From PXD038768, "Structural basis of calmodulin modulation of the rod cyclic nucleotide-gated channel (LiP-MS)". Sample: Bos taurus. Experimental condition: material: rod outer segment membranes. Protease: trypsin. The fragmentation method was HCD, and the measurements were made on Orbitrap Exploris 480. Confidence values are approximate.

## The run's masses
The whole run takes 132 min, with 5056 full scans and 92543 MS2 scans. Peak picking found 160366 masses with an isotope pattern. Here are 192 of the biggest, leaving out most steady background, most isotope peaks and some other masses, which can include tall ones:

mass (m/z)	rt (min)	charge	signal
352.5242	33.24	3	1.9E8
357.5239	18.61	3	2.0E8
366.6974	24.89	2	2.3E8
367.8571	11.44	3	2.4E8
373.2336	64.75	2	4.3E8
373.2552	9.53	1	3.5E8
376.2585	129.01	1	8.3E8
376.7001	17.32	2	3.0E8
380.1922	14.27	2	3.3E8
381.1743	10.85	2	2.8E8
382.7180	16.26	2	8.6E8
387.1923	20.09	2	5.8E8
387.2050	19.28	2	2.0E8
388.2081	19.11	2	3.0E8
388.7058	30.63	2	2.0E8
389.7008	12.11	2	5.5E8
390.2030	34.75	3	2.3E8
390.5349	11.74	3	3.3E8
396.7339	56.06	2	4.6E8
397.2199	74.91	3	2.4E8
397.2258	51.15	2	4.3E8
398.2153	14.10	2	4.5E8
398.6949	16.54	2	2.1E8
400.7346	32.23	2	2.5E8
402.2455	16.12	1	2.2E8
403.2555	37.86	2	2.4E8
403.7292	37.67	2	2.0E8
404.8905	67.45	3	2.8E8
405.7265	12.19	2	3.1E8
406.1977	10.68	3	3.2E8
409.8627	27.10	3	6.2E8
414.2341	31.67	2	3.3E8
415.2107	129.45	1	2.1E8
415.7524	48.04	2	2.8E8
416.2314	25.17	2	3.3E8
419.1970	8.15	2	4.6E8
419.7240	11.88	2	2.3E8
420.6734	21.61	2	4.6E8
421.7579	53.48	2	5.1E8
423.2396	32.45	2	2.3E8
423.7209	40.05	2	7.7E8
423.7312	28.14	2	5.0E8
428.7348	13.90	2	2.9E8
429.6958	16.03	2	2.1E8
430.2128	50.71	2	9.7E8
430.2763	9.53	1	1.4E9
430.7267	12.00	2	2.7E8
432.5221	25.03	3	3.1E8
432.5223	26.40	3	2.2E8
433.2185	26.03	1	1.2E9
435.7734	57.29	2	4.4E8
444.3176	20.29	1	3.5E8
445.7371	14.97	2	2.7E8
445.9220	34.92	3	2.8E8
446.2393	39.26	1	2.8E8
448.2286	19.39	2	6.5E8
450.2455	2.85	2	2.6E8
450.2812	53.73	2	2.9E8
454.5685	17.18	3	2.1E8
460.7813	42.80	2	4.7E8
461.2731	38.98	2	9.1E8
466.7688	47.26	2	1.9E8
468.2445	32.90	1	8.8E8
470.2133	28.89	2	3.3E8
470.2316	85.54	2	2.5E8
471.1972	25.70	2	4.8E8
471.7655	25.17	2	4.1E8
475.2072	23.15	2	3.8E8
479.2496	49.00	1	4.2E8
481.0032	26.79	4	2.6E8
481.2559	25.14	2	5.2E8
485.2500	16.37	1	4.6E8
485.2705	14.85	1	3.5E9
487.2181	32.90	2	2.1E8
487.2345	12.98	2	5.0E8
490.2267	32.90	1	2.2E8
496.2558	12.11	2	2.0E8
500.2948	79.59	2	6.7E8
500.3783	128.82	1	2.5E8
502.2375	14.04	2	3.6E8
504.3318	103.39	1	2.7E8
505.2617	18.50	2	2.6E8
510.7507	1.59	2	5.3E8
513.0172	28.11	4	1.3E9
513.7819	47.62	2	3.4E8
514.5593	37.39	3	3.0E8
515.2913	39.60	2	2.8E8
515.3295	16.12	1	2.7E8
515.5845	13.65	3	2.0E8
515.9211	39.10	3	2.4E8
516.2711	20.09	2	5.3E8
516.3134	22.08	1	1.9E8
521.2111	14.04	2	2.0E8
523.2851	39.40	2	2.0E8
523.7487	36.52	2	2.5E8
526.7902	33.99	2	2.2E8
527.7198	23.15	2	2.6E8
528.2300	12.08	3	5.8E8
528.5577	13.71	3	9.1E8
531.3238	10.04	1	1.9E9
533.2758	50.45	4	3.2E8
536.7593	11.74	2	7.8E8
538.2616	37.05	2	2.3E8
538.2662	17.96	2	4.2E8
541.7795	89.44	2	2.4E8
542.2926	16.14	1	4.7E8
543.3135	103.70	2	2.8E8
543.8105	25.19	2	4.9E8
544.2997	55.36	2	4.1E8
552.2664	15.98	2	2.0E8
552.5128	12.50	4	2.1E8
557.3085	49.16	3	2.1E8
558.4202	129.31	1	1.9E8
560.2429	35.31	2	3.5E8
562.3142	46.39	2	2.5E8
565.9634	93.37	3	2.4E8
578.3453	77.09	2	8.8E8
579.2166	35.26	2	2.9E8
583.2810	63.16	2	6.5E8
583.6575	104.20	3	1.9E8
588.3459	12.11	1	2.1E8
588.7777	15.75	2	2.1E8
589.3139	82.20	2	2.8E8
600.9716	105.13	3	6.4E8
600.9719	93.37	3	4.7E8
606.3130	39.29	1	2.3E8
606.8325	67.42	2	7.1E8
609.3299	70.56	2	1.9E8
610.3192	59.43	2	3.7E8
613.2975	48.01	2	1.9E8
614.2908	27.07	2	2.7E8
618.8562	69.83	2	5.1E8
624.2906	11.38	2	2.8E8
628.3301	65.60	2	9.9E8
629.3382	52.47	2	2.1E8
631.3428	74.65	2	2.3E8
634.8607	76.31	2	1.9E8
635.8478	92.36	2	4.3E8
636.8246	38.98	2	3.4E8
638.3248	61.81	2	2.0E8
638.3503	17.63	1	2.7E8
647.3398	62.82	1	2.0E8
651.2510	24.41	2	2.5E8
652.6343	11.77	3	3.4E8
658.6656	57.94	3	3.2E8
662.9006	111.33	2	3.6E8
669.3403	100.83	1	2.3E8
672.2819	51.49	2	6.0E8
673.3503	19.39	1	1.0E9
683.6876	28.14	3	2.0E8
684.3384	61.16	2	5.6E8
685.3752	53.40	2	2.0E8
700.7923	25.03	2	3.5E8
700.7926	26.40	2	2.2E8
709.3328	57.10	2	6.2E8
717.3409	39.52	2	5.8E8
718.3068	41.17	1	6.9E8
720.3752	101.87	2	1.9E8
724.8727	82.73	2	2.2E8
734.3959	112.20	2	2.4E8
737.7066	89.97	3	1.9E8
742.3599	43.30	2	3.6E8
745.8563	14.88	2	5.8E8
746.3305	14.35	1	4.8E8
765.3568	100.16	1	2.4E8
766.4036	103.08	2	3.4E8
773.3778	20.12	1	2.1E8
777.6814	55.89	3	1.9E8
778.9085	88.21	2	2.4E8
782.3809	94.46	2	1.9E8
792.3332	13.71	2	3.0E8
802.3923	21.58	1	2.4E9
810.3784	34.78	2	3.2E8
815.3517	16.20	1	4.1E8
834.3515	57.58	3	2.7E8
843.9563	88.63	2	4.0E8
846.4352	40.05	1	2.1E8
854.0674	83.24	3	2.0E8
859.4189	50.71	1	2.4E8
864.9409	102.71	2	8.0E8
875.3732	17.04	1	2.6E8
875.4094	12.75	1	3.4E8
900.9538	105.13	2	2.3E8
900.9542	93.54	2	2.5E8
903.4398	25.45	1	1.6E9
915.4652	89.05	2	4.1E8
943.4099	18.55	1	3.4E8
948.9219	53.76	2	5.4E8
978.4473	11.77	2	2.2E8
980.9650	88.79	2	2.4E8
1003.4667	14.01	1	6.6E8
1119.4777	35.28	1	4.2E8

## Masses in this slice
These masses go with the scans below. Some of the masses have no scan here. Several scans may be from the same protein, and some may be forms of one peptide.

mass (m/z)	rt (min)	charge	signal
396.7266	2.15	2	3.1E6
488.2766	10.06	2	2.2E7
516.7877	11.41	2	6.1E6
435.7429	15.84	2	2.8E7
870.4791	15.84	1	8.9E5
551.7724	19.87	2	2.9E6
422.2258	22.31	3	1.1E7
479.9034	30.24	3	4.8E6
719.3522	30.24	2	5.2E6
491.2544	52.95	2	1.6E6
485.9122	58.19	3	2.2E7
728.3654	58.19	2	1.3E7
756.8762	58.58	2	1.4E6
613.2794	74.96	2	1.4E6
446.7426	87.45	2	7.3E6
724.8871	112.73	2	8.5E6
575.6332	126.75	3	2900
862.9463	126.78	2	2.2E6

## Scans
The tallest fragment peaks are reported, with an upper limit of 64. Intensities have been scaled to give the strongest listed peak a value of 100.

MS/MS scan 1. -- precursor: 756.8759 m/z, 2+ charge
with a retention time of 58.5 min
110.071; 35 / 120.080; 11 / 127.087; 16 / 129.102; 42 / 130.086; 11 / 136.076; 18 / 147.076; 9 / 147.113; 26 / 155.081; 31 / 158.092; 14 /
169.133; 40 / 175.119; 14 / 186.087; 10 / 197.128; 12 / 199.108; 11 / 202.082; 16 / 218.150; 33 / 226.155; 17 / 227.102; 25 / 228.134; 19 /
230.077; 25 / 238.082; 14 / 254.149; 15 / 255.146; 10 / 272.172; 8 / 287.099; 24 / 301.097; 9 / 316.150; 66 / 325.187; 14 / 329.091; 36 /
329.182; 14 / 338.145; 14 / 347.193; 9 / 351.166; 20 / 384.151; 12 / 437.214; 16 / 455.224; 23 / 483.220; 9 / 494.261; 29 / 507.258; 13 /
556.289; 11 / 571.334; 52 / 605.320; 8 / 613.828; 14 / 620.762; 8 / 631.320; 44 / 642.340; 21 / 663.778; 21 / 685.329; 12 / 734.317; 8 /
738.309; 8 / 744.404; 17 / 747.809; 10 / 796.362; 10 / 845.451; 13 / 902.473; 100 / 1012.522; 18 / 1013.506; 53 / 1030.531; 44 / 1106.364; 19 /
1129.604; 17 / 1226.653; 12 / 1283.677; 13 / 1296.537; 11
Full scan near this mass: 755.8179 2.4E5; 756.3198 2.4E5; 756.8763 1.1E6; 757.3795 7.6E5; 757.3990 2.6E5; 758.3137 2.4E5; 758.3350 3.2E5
Best hit: [+57.0215]-GDGPVQGTIHFEAK (likely, 70%)
Protein: Superoxide dismutase [Cu-Zn] (SOD1, P00442), if the peptide is right
Identified fragments: 110.071 imm(H) | 120.080 imm(F) | 127.087 internal GP-CO | 129.102 y1-H2O | 130.086 y1-NH3 | 147.113 y1 | 155.081 internal GP | 158.092 internal QG-CO | 169.133 internal PV-CO | 186.087 internal QG | 197.128 internal PV | 202.082 a2 | 218.150 y2 | 228.134 internal VQ | 230.077 b2 | 254.149 internal GPV | 287.099 b3 | 325.187 internal PVQ | 329.182 y3-H2O | 347.193 y3 | 384.151 b4 | 455.224 a5 | 483.220 b5 | 494.261 y4 | 507.258 y9-NH3²⁺ | 605.320 y11-NH3²⁺ | 613.828 y11²⁺ | 631.320 y5 | 642.340 y12²⁺ | 744.404 y6 | 845.451 y7 | 902.473 y8 | 1012.522 y9-H2O | 1013.506 y9-NH3 | 1030.531 y9 | 1129.604 y10 | 1226.653 y11 | 1283.677 y12

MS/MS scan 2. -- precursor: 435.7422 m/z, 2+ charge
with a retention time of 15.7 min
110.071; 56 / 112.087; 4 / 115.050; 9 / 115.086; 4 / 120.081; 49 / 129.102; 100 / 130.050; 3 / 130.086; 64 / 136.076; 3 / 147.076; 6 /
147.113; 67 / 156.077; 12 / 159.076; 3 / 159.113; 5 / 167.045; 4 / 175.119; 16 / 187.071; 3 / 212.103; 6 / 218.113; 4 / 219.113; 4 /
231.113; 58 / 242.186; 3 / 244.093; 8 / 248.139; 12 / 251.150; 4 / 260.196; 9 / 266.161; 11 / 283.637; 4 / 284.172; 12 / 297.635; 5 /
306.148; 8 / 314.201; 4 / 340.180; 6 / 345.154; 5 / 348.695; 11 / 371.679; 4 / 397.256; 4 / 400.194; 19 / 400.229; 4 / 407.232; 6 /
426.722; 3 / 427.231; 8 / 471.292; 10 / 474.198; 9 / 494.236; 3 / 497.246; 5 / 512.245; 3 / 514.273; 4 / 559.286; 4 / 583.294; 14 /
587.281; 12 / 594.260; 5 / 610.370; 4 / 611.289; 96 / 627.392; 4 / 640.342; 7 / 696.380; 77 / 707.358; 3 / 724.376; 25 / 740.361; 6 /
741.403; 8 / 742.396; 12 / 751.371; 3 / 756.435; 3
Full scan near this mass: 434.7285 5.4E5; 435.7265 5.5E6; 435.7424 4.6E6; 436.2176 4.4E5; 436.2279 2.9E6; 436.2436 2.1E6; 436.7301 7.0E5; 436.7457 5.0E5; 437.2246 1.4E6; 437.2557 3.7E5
Best hit: GGERPNLK (near certain, 99%)
Protein: Ras-related protein Rab-1B (RAB1B, Q2HJH2)
Identified fragments: 112.087 imm(R-NH3) | 115.050 b2 | 129.102 y1-H2O | 130.086 y1-NH3 | 147.113 y1 | 242.186 y2-H2O | 244.093 b3 | 260.196 y2 | 297.635 b6-NH3²⁺ | 306.148 b6²⁺ | 314.201 y5²⁺ | 400.194 b4 | 407.232 y7²⁺ | 427.231 p-NH3²⁺ | 471.292 y4 | 497.246 b5 | 583.294 a6 | 594.260 b6-NH3 | 610.370 y5-NH3 | 611.289 b6 | 627.392 y5 | 696.380 a7 | 724.376 b7 | 756.435 y6

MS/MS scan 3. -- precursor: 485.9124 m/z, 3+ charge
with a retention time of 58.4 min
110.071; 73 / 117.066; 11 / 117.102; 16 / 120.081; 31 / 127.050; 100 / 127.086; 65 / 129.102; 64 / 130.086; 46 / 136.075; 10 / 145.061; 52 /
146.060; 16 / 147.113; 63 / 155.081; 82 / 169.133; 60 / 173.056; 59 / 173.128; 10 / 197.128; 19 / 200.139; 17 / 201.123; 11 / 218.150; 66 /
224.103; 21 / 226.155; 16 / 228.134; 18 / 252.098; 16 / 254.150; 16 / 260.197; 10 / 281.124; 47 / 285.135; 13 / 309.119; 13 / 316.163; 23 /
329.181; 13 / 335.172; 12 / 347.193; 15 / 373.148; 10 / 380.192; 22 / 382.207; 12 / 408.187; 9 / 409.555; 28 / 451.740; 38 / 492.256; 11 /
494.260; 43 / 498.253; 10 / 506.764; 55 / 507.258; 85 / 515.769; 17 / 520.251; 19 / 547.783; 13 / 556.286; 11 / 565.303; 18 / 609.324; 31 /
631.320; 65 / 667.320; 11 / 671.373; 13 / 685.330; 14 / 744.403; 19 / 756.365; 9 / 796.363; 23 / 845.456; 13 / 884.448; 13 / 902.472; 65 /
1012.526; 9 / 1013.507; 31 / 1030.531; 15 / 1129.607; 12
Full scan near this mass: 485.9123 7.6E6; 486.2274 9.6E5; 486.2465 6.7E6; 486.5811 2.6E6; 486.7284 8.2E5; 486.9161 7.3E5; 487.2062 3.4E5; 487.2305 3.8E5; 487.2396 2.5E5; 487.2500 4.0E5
Best hit: GDGPVQGTIHFEAK (near certain, 99%)
Protein: Superoxide dismutase [Cu-Zn] (SOD1, P00442)
Identified fragments: 110.071 imm(H) | 120.081 imm(F) | 127.086 internal GP-CO | 129.102 y1-H2O | 130.086 y1-NH3 | 145.061 a2 | 147.113 y1 | 155.081 internal GP | 169.133 internal PV-CO | 173.056 b2 | 197.128 internal PV | 200.139 y2-H2O | 201.123 y2-NH3 | 218.150 y2 | 228.134 internal VQ | 254.150 internal GPV | 285.135 internal HF | 309.119 b4-H2O | 316.163 y5²⁺ | 329.181 y3-H2O | 347.193 y3 | 382.207 internal GPVQ | 408.187 b5-H2O | 409.555 y11³⁺ | 451.740 y8²⁺ | 494.260 y4 | 506.764 y9-H2O²⁺ | 507.258 y9-NH3²⁺ | 515.769 y9²⁺ | 565.303 y10²⁺ | 631.320 y5 | 744.403 y6 | 845.456 y7 | 902.472 y8 | 1012.526 y9-H2O | 1013.507 y9-NH3 | 1030.531 y9 | 1129.607 y10

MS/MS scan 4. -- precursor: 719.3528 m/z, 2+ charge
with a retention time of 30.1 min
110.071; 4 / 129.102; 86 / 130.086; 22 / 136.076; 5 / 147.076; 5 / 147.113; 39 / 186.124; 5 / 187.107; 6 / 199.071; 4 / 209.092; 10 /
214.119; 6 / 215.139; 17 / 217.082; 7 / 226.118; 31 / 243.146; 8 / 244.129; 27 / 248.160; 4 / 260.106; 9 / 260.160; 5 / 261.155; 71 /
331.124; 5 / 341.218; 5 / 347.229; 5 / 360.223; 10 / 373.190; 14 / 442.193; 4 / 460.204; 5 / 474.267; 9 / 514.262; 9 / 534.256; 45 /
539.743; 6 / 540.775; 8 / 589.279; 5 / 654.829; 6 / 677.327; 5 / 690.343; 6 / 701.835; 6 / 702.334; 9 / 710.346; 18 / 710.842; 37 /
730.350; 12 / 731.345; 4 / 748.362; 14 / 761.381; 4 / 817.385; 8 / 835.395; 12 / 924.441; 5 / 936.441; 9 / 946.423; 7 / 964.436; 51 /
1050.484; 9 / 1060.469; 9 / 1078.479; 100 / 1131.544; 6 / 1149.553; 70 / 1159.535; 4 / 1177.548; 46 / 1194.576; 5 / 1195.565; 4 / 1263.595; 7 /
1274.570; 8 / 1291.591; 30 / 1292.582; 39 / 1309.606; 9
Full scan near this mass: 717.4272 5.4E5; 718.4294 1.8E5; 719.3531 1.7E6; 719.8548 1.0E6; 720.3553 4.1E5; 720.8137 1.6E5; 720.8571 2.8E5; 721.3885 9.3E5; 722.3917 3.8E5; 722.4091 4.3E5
Best hit: EIDRYASENVNK (near certain, 99%)
Protein: Ras-related protein Rab-1B (RAB1B, Q2HJH2)
Identified fragments: 129.102 y1-H2O | 130.086 y1-NH3 | 136.076 imm(Y) | 147.113 y1 | 186.124 internal NV-CO | 199.071 internal SE-H2O | 214.119 internal NV | 215.139 a2 | 217.082 internal SE | 243.146 y2-H2O | 244.129 y2-NH3 | 261.155 y2 | 331.124 internal SEN | 360.223 y3 | 474.267 y4 | 514.262 b4 | 539.743 b9²⁺ | 540.775 y9²⁺ | 589.279 b10²⁺ | 654.829 y11²⁺ | 677.327 b5 | 690.343 y6 | 710.346 p-H2O²⁺ | 710.842 p-NH3²⁺ | 730.350 b6-H2O | 748.362 b6 | 761.381 y7 | 817.385 b7-H2O | 835.395 b7 | 924.441 y8 | 936.441 a8 | 946.423 b8-H2O | 964.436 b8 | 1050.484 a9 | 1060.469 b9-H2O | 1078.479 b9 | 1149.553 a10 | 1159.535 b10-H2O | 1177.548 b10 | 1195.565 y10 | 1263.595 a11 | 1274.570 b11-NH3 | 1291.591 b11

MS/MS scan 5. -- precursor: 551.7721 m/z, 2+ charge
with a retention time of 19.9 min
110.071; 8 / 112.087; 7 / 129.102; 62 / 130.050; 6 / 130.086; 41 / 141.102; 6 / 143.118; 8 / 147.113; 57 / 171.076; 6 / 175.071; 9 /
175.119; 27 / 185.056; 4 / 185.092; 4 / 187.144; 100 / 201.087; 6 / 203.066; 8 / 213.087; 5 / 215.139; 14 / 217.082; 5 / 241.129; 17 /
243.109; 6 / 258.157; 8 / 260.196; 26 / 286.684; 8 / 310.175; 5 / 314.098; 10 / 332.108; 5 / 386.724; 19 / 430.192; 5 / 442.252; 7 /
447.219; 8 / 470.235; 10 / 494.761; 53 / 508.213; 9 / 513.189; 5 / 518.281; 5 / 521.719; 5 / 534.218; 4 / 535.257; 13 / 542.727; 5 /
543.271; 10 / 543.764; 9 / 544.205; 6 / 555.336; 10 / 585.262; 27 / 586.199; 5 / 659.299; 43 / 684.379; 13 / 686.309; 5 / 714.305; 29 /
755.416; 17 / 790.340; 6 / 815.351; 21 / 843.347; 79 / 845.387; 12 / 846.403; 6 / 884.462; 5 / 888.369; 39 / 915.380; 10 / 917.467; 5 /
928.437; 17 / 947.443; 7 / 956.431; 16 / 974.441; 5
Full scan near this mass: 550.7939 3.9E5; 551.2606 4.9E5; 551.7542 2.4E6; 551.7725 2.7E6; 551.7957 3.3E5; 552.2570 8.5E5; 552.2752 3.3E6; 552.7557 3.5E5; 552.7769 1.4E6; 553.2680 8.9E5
Best hit: TRPDDEELK (near certain, 99%)
Protein: Acyl-CoA-binding domain-containing protein 7 (ACBD7, Q3SZF0)
Identified fragments: 112.087 imm(R-NH3) | 129.102 y1-H2O | 130.086 y1-NH3 | 147.113 y1 | 241.129 b2-NH3 | 258.157 b2 | 260.196 y2 | 470.235 b4 | 518.281 y4 | 585.262 b5 | 586.199 internal PDDEE | 686.309 a6 | 714.305 b6 | 815.351 a7 | 843.347 b7 | 845.387 y7 | 928.437 a8 | 956.431 b8

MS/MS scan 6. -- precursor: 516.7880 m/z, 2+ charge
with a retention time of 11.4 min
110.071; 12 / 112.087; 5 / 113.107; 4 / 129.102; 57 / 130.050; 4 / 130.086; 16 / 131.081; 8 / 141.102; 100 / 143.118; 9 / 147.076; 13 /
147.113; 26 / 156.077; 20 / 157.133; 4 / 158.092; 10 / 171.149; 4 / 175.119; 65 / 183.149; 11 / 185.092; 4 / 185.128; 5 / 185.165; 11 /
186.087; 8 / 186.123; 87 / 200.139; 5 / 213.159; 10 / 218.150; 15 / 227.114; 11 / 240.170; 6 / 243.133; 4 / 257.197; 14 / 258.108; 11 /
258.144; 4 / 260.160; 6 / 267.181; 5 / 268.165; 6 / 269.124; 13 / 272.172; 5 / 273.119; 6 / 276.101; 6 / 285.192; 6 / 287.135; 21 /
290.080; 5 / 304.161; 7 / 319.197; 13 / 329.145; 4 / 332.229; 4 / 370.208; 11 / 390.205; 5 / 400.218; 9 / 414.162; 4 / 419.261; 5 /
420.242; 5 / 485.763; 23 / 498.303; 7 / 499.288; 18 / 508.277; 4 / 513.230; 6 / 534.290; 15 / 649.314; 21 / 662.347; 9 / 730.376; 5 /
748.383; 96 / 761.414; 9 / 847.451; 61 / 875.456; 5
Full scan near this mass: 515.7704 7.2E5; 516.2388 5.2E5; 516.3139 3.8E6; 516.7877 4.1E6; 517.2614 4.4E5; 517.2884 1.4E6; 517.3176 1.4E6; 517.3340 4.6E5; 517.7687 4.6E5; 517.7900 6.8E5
Best hit: [+57.0215]-KVVDNTTAK (very likely, 85%)
Protein: Ras-related protein Rab-1B (RAB1B, Q2HJH2)
Identified fragments: 129.102 y1-H2O | 130.086 y1-NH3 | 147.113 y1 | 186.123 b1 | 200.139 y2-H2O | 218.150 y2 | 257.197 a2 | 267.181 b2-H2O | 268.165 b2-NH3 | 285.192 b2 | 319.197 y3 | 329.145 internal VDN | 420.242 y4 | 499.288 b4 | 508.277 p-NH3²⁺ | 534.290 y5 | 649.314 y6 | 730.376 y7-H2O | 748.383 y7 | 847.451 y8

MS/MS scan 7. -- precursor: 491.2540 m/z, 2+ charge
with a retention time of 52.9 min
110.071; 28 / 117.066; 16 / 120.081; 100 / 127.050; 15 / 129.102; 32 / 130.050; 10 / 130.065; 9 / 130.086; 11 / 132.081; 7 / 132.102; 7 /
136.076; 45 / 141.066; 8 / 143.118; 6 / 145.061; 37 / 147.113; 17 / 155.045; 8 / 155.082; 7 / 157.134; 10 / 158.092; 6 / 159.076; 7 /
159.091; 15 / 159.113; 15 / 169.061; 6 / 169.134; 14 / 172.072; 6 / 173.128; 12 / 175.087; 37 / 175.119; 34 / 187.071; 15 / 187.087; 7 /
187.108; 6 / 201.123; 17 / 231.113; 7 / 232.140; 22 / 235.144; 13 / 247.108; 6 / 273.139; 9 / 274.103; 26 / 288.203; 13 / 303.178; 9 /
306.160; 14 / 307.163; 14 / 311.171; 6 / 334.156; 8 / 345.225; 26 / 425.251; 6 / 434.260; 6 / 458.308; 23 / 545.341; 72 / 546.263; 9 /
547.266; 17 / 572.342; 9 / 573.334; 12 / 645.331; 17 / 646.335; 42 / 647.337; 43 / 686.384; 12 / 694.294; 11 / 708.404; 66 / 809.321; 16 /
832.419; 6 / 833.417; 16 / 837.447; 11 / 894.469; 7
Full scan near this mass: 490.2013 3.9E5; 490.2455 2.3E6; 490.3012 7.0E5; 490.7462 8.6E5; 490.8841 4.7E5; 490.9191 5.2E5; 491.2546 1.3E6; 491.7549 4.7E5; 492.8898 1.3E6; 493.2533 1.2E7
Best hit: SGEYSIIGR (near certain, 99%)
Protein: Superoxide dismutase [Cu-Zn] (SOD1, P00442)
Identified fragments: 117.066 a2 | 127.050 b2-H2O | 136.076 imm(Y) | 145.061 b2 | 158.092 y1-NH3 | 175.119 y1 | 232.140 y2 | 274.103 b3 | 345.225 y3 | 458.308 y4 | 545.341 y5 | 708.404 y6 | 837.447 y7 | 894.469 y8

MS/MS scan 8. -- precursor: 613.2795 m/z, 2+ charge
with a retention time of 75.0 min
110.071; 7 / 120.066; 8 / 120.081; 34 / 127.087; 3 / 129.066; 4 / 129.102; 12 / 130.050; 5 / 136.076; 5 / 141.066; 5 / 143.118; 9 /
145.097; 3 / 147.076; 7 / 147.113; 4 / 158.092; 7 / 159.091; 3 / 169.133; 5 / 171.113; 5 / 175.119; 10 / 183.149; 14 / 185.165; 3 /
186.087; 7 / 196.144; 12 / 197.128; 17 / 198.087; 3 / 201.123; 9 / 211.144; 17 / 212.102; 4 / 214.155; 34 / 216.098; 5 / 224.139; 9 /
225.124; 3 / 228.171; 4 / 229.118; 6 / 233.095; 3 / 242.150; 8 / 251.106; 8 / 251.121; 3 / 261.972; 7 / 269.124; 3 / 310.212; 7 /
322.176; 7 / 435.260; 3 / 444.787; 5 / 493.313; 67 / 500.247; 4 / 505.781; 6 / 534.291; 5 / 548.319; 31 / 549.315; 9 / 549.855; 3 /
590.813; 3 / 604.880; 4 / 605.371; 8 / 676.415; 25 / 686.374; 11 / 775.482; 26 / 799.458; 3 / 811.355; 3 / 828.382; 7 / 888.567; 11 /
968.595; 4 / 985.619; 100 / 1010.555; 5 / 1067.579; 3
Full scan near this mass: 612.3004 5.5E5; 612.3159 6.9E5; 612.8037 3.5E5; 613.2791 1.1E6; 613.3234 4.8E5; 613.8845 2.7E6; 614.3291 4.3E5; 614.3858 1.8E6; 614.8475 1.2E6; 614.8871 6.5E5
Best hit: NATNVEQAFMT (very likely, 85%)
Protein: Ras-related protein Rab-1B (RAB1B, Q2HJH2)
Identified fragments: 120.066 y1 | 120.081 imm(F) | 158.092 a2 | 186.087 b2 | 233.095 y2-H2O | 251.106 y2 | 269.124 b3-H2O | 500.247 b5 | 811.355 b8-NH3 | 828.382 b8

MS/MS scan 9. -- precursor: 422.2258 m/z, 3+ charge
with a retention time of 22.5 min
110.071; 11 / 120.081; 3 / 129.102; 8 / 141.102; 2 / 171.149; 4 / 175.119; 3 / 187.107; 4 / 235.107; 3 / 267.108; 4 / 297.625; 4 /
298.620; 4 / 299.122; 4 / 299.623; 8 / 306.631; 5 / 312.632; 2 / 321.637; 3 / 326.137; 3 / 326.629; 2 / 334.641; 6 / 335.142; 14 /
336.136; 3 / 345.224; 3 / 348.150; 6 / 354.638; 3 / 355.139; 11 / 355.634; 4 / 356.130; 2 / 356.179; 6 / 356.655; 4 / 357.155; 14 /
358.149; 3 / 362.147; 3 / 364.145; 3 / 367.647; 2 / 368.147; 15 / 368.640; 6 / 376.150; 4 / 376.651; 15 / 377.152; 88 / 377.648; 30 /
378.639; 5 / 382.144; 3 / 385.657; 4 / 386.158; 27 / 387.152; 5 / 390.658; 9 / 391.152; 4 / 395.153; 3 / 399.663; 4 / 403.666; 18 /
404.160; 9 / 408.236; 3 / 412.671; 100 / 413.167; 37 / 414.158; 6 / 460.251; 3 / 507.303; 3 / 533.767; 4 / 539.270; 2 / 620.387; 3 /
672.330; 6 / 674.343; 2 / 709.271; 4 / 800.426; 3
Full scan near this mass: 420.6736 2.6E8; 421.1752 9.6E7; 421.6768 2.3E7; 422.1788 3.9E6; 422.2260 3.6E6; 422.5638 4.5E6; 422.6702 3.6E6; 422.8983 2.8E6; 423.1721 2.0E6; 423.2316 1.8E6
Best hit: VVHEKPDDLGR (likely, 75%)
Protein: Superoxide dismutase [Cu-Zn] (SOD1, P00442), if the peptide is right
Identified fragments: 110.071 imm(H) | 171.149 a2 | 175.119 y1 | 345.224 y3 | 356.179 y9³⁺ | 460.251 y4 | 533.767 y9²⁺ | 672.330 y6 | 800.426 y7

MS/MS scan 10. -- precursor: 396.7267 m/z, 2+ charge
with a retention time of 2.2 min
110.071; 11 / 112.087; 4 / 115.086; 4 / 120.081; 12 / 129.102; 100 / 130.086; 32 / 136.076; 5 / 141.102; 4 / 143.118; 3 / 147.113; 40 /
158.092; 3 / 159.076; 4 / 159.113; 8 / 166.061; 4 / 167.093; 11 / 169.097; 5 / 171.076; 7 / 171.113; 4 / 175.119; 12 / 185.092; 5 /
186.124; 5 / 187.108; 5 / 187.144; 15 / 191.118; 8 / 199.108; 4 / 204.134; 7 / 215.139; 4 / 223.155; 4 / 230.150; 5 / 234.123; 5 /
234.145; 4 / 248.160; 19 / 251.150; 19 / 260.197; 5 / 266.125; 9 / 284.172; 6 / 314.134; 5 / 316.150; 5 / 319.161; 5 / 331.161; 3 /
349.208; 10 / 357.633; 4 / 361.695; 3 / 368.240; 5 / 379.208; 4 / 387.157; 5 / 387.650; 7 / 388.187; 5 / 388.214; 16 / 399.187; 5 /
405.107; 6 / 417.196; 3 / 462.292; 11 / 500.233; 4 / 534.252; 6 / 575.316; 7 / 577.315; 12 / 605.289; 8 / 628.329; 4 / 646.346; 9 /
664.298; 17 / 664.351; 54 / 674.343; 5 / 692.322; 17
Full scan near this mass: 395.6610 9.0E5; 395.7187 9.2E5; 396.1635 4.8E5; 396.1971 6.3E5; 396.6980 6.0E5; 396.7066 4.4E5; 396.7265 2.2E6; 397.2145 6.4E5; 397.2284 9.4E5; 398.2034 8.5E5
Best hit: KSDLTTK (near certain, 99%)
Protein: Ras-related protein Rab-1B (RAB1B, Q2HJH2)
Identified fragments: 129.102 y1-H2O | 130.086 y1-NH3 | 147.113 y1 | 199.108 b2-NH3 | 230.150 y2-H2O | 248.160 y2 | 314.134 b3-NH3 | 316.150 internal SDL | 331.161 b3 | 349.208 y3 | 388.214 p-NH3²⁺ | 417.196 internal SDLT | 462.292 y4 | 577.315 y5 | 628.329 b6-H2O | 646.346 b6 | 664.351 y6

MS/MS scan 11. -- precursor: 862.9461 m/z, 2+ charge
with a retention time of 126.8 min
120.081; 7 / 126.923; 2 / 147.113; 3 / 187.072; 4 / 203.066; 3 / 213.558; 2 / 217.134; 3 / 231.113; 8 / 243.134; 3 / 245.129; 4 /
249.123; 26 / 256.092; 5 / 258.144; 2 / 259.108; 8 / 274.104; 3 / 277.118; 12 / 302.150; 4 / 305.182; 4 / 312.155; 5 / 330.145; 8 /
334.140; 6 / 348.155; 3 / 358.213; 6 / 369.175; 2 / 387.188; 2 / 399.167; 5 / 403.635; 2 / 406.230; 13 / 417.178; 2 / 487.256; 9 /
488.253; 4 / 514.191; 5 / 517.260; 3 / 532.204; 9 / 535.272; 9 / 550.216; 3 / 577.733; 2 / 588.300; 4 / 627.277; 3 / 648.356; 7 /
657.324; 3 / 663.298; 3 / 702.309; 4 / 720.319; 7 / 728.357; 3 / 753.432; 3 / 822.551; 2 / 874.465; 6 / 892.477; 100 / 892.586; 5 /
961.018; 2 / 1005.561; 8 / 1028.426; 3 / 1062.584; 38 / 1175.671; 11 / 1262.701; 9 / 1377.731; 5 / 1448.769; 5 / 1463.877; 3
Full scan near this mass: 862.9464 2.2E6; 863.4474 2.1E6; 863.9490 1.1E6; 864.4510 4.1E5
Best hit: EFADSLGIPFLETSAK (very likely, 90%)
Protein: Ras-related protein Rab-1B (RAB1B, Q2HJH2)
Identified fragments: 120.081 imm(F) | 147.113 y1 | 187.072 internal AD | 203.066 internal DS | 217.134 internal PF-CO | 243.134 internal LE | 245.129 internal PF | 249.123 a2 | 256.092 internal ADS-H2O | 258.144 internal SLG | 259.108 b2-H2O | 274.104 internal ADS | 277.118 b2 | 305.182 y3 | 330.145 b3-H2O | 334.140 internal FAD | 348.155 b3 | 358.213 internal IPF | 387.188 internal ADSL | 406.230 y4 | 487.256 internal PFLE | 517.260 y5-H2O | 532.204 b5-H2O | 535.272 y5 | 550.216 b5 | 588.300 internal PFLET | 648.356 y6 | 663.298 b6 | 702.309 b7-H2O | 720.319 b7 | 874.465 y8-H2O | 892.477 y8 | 1005.561 y9 | 1062.584 y10 | 1175.671 y11 | 1262.701 y12 | 1377.731 y13 | 1448.769 y14

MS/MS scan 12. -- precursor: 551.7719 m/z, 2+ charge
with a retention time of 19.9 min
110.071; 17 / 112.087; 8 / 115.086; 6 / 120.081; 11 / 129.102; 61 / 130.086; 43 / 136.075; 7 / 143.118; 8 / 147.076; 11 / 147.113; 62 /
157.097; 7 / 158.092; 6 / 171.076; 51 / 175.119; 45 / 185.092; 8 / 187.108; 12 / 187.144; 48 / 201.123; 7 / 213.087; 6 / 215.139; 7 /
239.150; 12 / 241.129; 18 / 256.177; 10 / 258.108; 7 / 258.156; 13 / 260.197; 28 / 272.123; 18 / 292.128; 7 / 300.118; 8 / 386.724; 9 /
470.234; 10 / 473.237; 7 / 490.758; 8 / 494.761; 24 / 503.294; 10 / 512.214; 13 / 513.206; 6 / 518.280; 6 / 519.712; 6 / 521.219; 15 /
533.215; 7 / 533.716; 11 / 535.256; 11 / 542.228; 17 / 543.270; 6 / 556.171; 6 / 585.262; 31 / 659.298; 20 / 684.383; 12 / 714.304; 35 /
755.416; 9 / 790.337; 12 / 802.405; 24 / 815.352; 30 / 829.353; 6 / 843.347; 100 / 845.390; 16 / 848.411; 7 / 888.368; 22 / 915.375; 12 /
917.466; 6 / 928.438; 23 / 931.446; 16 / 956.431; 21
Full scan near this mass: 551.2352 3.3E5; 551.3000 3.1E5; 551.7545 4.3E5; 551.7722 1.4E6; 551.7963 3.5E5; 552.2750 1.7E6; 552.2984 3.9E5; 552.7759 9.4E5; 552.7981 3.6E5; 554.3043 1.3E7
The same precursor as scan 5 and at about the same time. Shared peaks include that scan's b5, b6, b7, b8, y1, y2, y4 and y7.
Best hit: TRPDDEELK (near certain, 99%)
Protein: Acyl-CoA-binding domain-containing protein 7 (ACBD7, Q3SZF0)
Identified fragments: 112.087 imm(R-NH3) | 129.102 y1-H2O | 130.086 y1-NH3 | 147.113 y1 | 241.129 b2-NH3 | 258.156 b2 | 260.197 y2 | 470.234 b4 | 518.280 y4 | 585.262 b5 | 714.304 b6 | 815.352 a7 | 843.347 b7 | 845.390 y7 | 928.438 a8 | 956.431 b8

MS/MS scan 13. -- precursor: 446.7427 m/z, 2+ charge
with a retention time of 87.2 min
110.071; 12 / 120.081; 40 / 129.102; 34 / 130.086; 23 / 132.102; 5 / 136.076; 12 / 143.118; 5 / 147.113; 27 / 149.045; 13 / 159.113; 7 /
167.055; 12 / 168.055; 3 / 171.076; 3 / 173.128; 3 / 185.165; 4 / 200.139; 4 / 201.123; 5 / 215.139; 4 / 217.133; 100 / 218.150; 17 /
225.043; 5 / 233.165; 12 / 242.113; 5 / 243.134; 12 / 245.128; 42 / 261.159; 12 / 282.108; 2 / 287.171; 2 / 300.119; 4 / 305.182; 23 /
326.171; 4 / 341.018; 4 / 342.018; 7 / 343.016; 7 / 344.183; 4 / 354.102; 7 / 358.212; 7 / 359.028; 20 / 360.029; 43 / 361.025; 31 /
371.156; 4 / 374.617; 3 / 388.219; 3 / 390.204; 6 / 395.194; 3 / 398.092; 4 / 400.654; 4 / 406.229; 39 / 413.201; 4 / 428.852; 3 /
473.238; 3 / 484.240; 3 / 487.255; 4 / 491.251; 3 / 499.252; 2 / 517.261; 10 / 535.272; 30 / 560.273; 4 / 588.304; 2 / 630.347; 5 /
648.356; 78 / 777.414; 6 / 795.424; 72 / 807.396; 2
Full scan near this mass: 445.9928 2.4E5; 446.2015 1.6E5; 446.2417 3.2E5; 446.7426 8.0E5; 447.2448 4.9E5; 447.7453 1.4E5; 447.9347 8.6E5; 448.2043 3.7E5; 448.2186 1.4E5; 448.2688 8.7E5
Best hit: PFIETSAK (toss-up, 50%); or PFLETSAK (toss-up, 50%)
These differ only by I and L, which have the same mass.
Protein: Ras-related protein Rab-1B (RAB1B, Q2HJH2)
Identified fragments (top candidate): 120.081 imm(F) | 129.102 y1-H2O | 130.086 y1-NH3 | 147.113 y1 | 200.139 y2-H2O | 201.123 y2-NH3 | 215.139 internal IE-CO | 217.133 a2 | 218.150 y2 | 233.165 internal FI-CO | 243.134 internal IE | 245.128 b2 | 261.159 internal FI | 287.171 y3-H2O | 305.182 y3 | 326.171 internal IET-H2O | 344.183 internal IET | 358.212 b3 | 388.219 y4-H2O | 390.204 internal FIE | 406.229 y4 | 487.255 b4 | 491.251 internal FIET | 517.261 y5-H2O | 535.272 y5 | 588.304 b5 | 630.347 y6-H2O | 648.356 y6 | 777.414 y7-H2O | 795.424 y7

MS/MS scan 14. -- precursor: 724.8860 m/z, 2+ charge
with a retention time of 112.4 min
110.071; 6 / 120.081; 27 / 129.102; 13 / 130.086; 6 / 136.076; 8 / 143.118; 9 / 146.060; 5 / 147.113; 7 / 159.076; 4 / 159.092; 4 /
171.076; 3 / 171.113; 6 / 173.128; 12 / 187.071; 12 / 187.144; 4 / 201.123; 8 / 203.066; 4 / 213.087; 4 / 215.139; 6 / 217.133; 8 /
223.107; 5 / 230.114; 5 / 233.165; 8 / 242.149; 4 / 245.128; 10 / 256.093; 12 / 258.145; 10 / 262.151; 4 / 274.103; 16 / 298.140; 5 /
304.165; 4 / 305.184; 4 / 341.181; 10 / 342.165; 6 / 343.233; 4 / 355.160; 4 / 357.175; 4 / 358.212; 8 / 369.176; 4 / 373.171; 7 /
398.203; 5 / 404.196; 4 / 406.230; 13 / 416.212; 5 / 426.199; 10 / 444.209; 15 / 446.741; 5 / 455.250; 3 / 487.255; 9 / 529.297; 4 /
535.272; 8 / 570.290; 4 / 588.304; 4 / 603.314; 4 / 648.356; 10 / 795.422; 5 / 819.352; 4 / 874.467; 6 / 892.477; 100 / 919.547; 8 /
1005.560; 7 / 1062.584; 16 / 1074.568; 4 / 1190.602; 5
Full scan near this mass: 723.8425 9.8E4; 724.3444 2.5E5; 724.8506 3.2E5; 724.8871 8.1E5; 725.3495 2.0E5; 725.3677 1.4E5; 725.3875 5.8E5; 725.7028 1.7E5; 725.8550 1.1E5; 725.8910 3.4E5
Compared with scan 11, the neutral mass is about 276.12 Da lighter. The peaks in common include scan 11's y1, y3, y4, y5, y6, y8, y9 and y10. Shifted by that mass: that scan's b5 to 274.103 (b3 here), b7 to 444.209 (b5 here).
Best hit: ADSLGIPFLETSAK (near certain, 99%)
Protein: Ras-related protein Rab-1B (RAB1B, Q2HJH2)
Identified fragments: 120.081 imm(F) | 129.102 y1-H2O | 130.086 y1-NH3 | 143.118 internal LG-CO | 147.113 y1 | 159.076 a2 | 171.113 internal LG | 187.071 b2 | 201.123 y2-NH3 | 203.066 internal DS | 217.133 internal PF-CO | 245.128 internal PF | 256.093 b3-H2O | 258.145 internal SLG | 274.103 b3 | 305.184 y3 | 358.212 internal IPF | 369.176 b4-H2O | 373.171 internal DSLG | 406.230 y4 | 416.212 a5 | 426.199 b5-H2O | 444.209 b5 | 446.741 y8²⁺ | 487.255 internal PFLE | 535.272 y5 | 588.304 internal PFLET | 648.356 y6 | 795.422 y7 | 874.467 y8-H2O | 892.477 y8 | 1005.560 y9 | 1062.584 y10

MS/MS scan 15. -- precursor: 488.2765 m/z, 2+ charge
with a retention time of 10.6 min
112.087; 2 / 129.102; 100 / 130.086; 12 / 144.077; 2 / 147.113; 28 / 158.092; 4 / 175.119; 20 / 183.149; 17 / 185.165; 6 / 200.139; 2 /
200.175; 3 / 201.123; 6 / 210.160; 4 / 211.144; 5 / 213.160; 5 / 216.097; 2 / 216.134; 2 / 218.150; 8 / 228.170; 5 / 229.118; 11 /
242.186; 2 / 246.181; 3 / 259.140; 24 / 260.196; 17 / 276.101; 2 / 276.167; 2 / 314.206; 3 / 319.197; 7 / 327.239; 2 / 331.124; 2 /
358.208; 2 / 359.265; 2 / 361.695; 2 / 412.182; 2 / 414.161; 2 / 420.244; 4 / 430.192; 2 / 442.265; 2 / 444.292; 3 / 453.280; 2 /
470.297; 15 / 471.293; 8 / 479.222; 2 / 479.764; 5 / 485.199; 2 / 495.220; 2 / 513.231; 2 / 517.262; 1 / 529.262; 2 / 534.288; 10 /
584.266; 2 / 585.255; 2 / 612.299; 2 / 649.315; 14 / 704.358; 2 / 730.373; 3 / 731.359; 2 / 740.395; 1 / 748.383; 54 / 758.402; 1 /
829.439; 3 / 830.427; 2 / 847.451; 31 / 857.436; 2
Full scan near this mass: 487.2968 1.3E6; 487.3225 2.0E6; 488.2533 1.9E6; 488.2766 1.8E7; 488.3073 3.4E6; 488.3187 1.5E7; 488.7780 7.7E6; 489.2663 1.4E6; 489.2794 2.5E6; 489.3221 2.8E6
Compared with scan 6, the neutral mass is about 57.02 Da lighter. Recurring here: that scan's y1, y2, y3, y4, y5, y6, y7 and y8. Moved by the same mass: that scan's b2 to 228.170, b4 to 442.265.
Best hit: KVVDNTTAK (near certain, 99%)
Protein: Ras-related protein Rab-1B (RAB1B, Q2HJH2)
Identified fragments: 129.102 y1-H2O | 130.086 y1-NH3 | 147.113 y1 | 200.139 y2-H2O | 200.175 a2 | 201.123 y2-NH3 | 210.160 b2-H2O | 211.144 b2-NH3 | 216.097 internal NT | 218.150 y2 | 228.170 b2 | 319.197 y3 | 327.239 b3 | 331.124 internal DNT | 420.244 y4 | 430.192 internal VDNT | 442.265 b4 | 479.764 p-NH3²⁺ | 517.262 y5-NH3 | 534.288 y5 | 649.315 y6 | 730.373 y7-H2O | 731.359 y7-NH3 | 740.395 b7-H2O | 748.383 y7 | 758.402 b7 | 829.439 b8 | 830.427 y8-NH3 | 847.451 y8

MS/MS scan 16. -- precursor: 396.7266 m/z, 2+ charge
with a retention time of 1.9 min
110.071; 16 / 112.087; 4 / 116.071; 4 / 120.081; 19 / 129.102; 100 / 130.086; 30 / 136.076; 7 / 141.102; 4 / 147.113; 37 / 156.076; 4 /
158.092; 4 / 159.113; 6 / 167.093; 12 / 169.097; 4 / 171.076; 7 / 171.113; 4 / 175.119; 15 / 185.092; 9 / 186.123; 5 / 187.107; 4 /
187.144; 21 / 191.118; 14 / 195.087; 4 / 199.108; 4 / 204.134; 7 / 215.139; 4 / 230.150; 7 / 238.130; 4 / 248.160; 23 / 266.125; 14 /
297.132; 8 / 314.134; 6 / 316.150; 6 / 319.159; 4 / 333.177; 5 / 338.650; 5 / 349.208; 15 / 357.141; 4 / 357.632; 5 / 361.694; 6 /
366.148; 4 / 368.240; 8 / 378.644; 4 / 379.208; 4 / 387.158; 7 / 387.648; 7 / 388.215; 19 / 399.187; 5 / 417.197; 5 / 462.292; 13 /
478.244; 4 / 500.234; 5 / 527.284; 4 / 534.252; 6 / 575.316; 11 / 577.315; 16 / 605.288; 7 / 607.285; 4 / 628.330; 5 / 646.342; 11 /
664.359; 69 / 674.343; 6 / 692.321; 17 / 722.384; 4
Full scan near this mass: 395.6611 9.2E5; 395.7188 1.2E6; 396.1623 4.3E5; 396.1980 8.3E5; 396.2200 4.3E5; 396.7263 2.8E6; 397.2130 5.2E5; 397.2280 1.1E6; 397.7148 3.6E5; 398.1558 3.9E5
Same precursor as scan 10 and at about the same time. Recurring here: scan 10's b6, y1, y2, y3, y4 and y5.
Best hit: KSDLTTK (near certain, 99%)
Protein: Ras-related protein Rab-1B (RAB1B, Q2HJH2)
Identified fragments: 129.102 y1-H2O | 130.086 y1-NH3 | 147.113 y1 | 199.108 b2-NH3 | 230.150 y2-H2O | 248.160 y2 | 314.134 b3-NH3 | 316.150 internal SDL | 349.208 y3 | 388.215 p-NH3²⁺ | 417.197 internal SDLT | 462.292 y4 | 527.284 b5-H2O | 577.315 y5 | 628.330 b6-H2O | 646.342 b6

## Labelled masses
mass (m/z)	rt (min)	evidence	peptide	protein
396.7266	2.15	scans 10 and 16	KSDLTTK	RAB1B
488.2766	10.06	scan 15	KVVDNTTAK	RAB1B
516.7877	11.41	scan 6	[+57.0215]-KVVDNTTAK	RAB1B
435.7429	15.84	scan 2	GGERPNLK	RAB1B
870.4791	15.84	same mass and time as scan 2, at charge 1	GGERPNLK	RAB1B
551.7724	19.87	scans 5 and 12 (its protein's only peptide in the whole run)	TRPDDEELK	ACBD7 (rests on one peptide)
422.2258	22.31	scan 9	VVHEKPDDLGR (uncertain)	SOD1, if the peptide is right
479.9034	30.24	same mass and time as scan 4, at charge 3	EIDRYASENVNK	RAB1B
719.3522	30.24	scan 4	EIDRYASENVNK	RAB1B
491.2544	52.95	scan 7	SGEYSIIGR	SOD1
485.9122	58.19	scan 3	GDGPVQGTIHFEAK	SOD1
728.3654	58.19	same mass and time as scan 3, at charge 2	GDGPVQGTIHFEAK	SOD1
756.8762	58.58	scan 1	[+57.0215]-GDGPVQGTIHFEAK (uncertain)	SOD1, if the peptide is right
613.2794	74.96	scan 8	NATNVEQAFMT	RAB1B
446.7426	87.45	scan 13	PFIETSAK (I or L uncertain)	RAB1B
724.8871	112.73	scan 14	ADSLGIPFLETSAK	RAB1B
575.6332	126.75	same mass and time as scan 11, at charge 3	EFADSLGIPFLETSAK	RAB1B
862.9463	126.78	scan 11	EFADSLGIPFLETSAK	RAB1B

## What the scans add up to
- Scans 2, 4, 6, 8, 10, 11, 13, 14, 15 and 16: 8 peptides of Ras-related protein Rab-1B (RAB1B, Q2HJH2). These scans cover residues 105-116, 122-164 and 180-187 of its 201 residues.
- Scans 3 and 7: 2 peptides of Superoxide dismutase [Cu-Zn] (SOD1, P00442). These scans cover residues 11-24 and 106-114 of its 152 residues. Scans 1 and 9 may belong here too.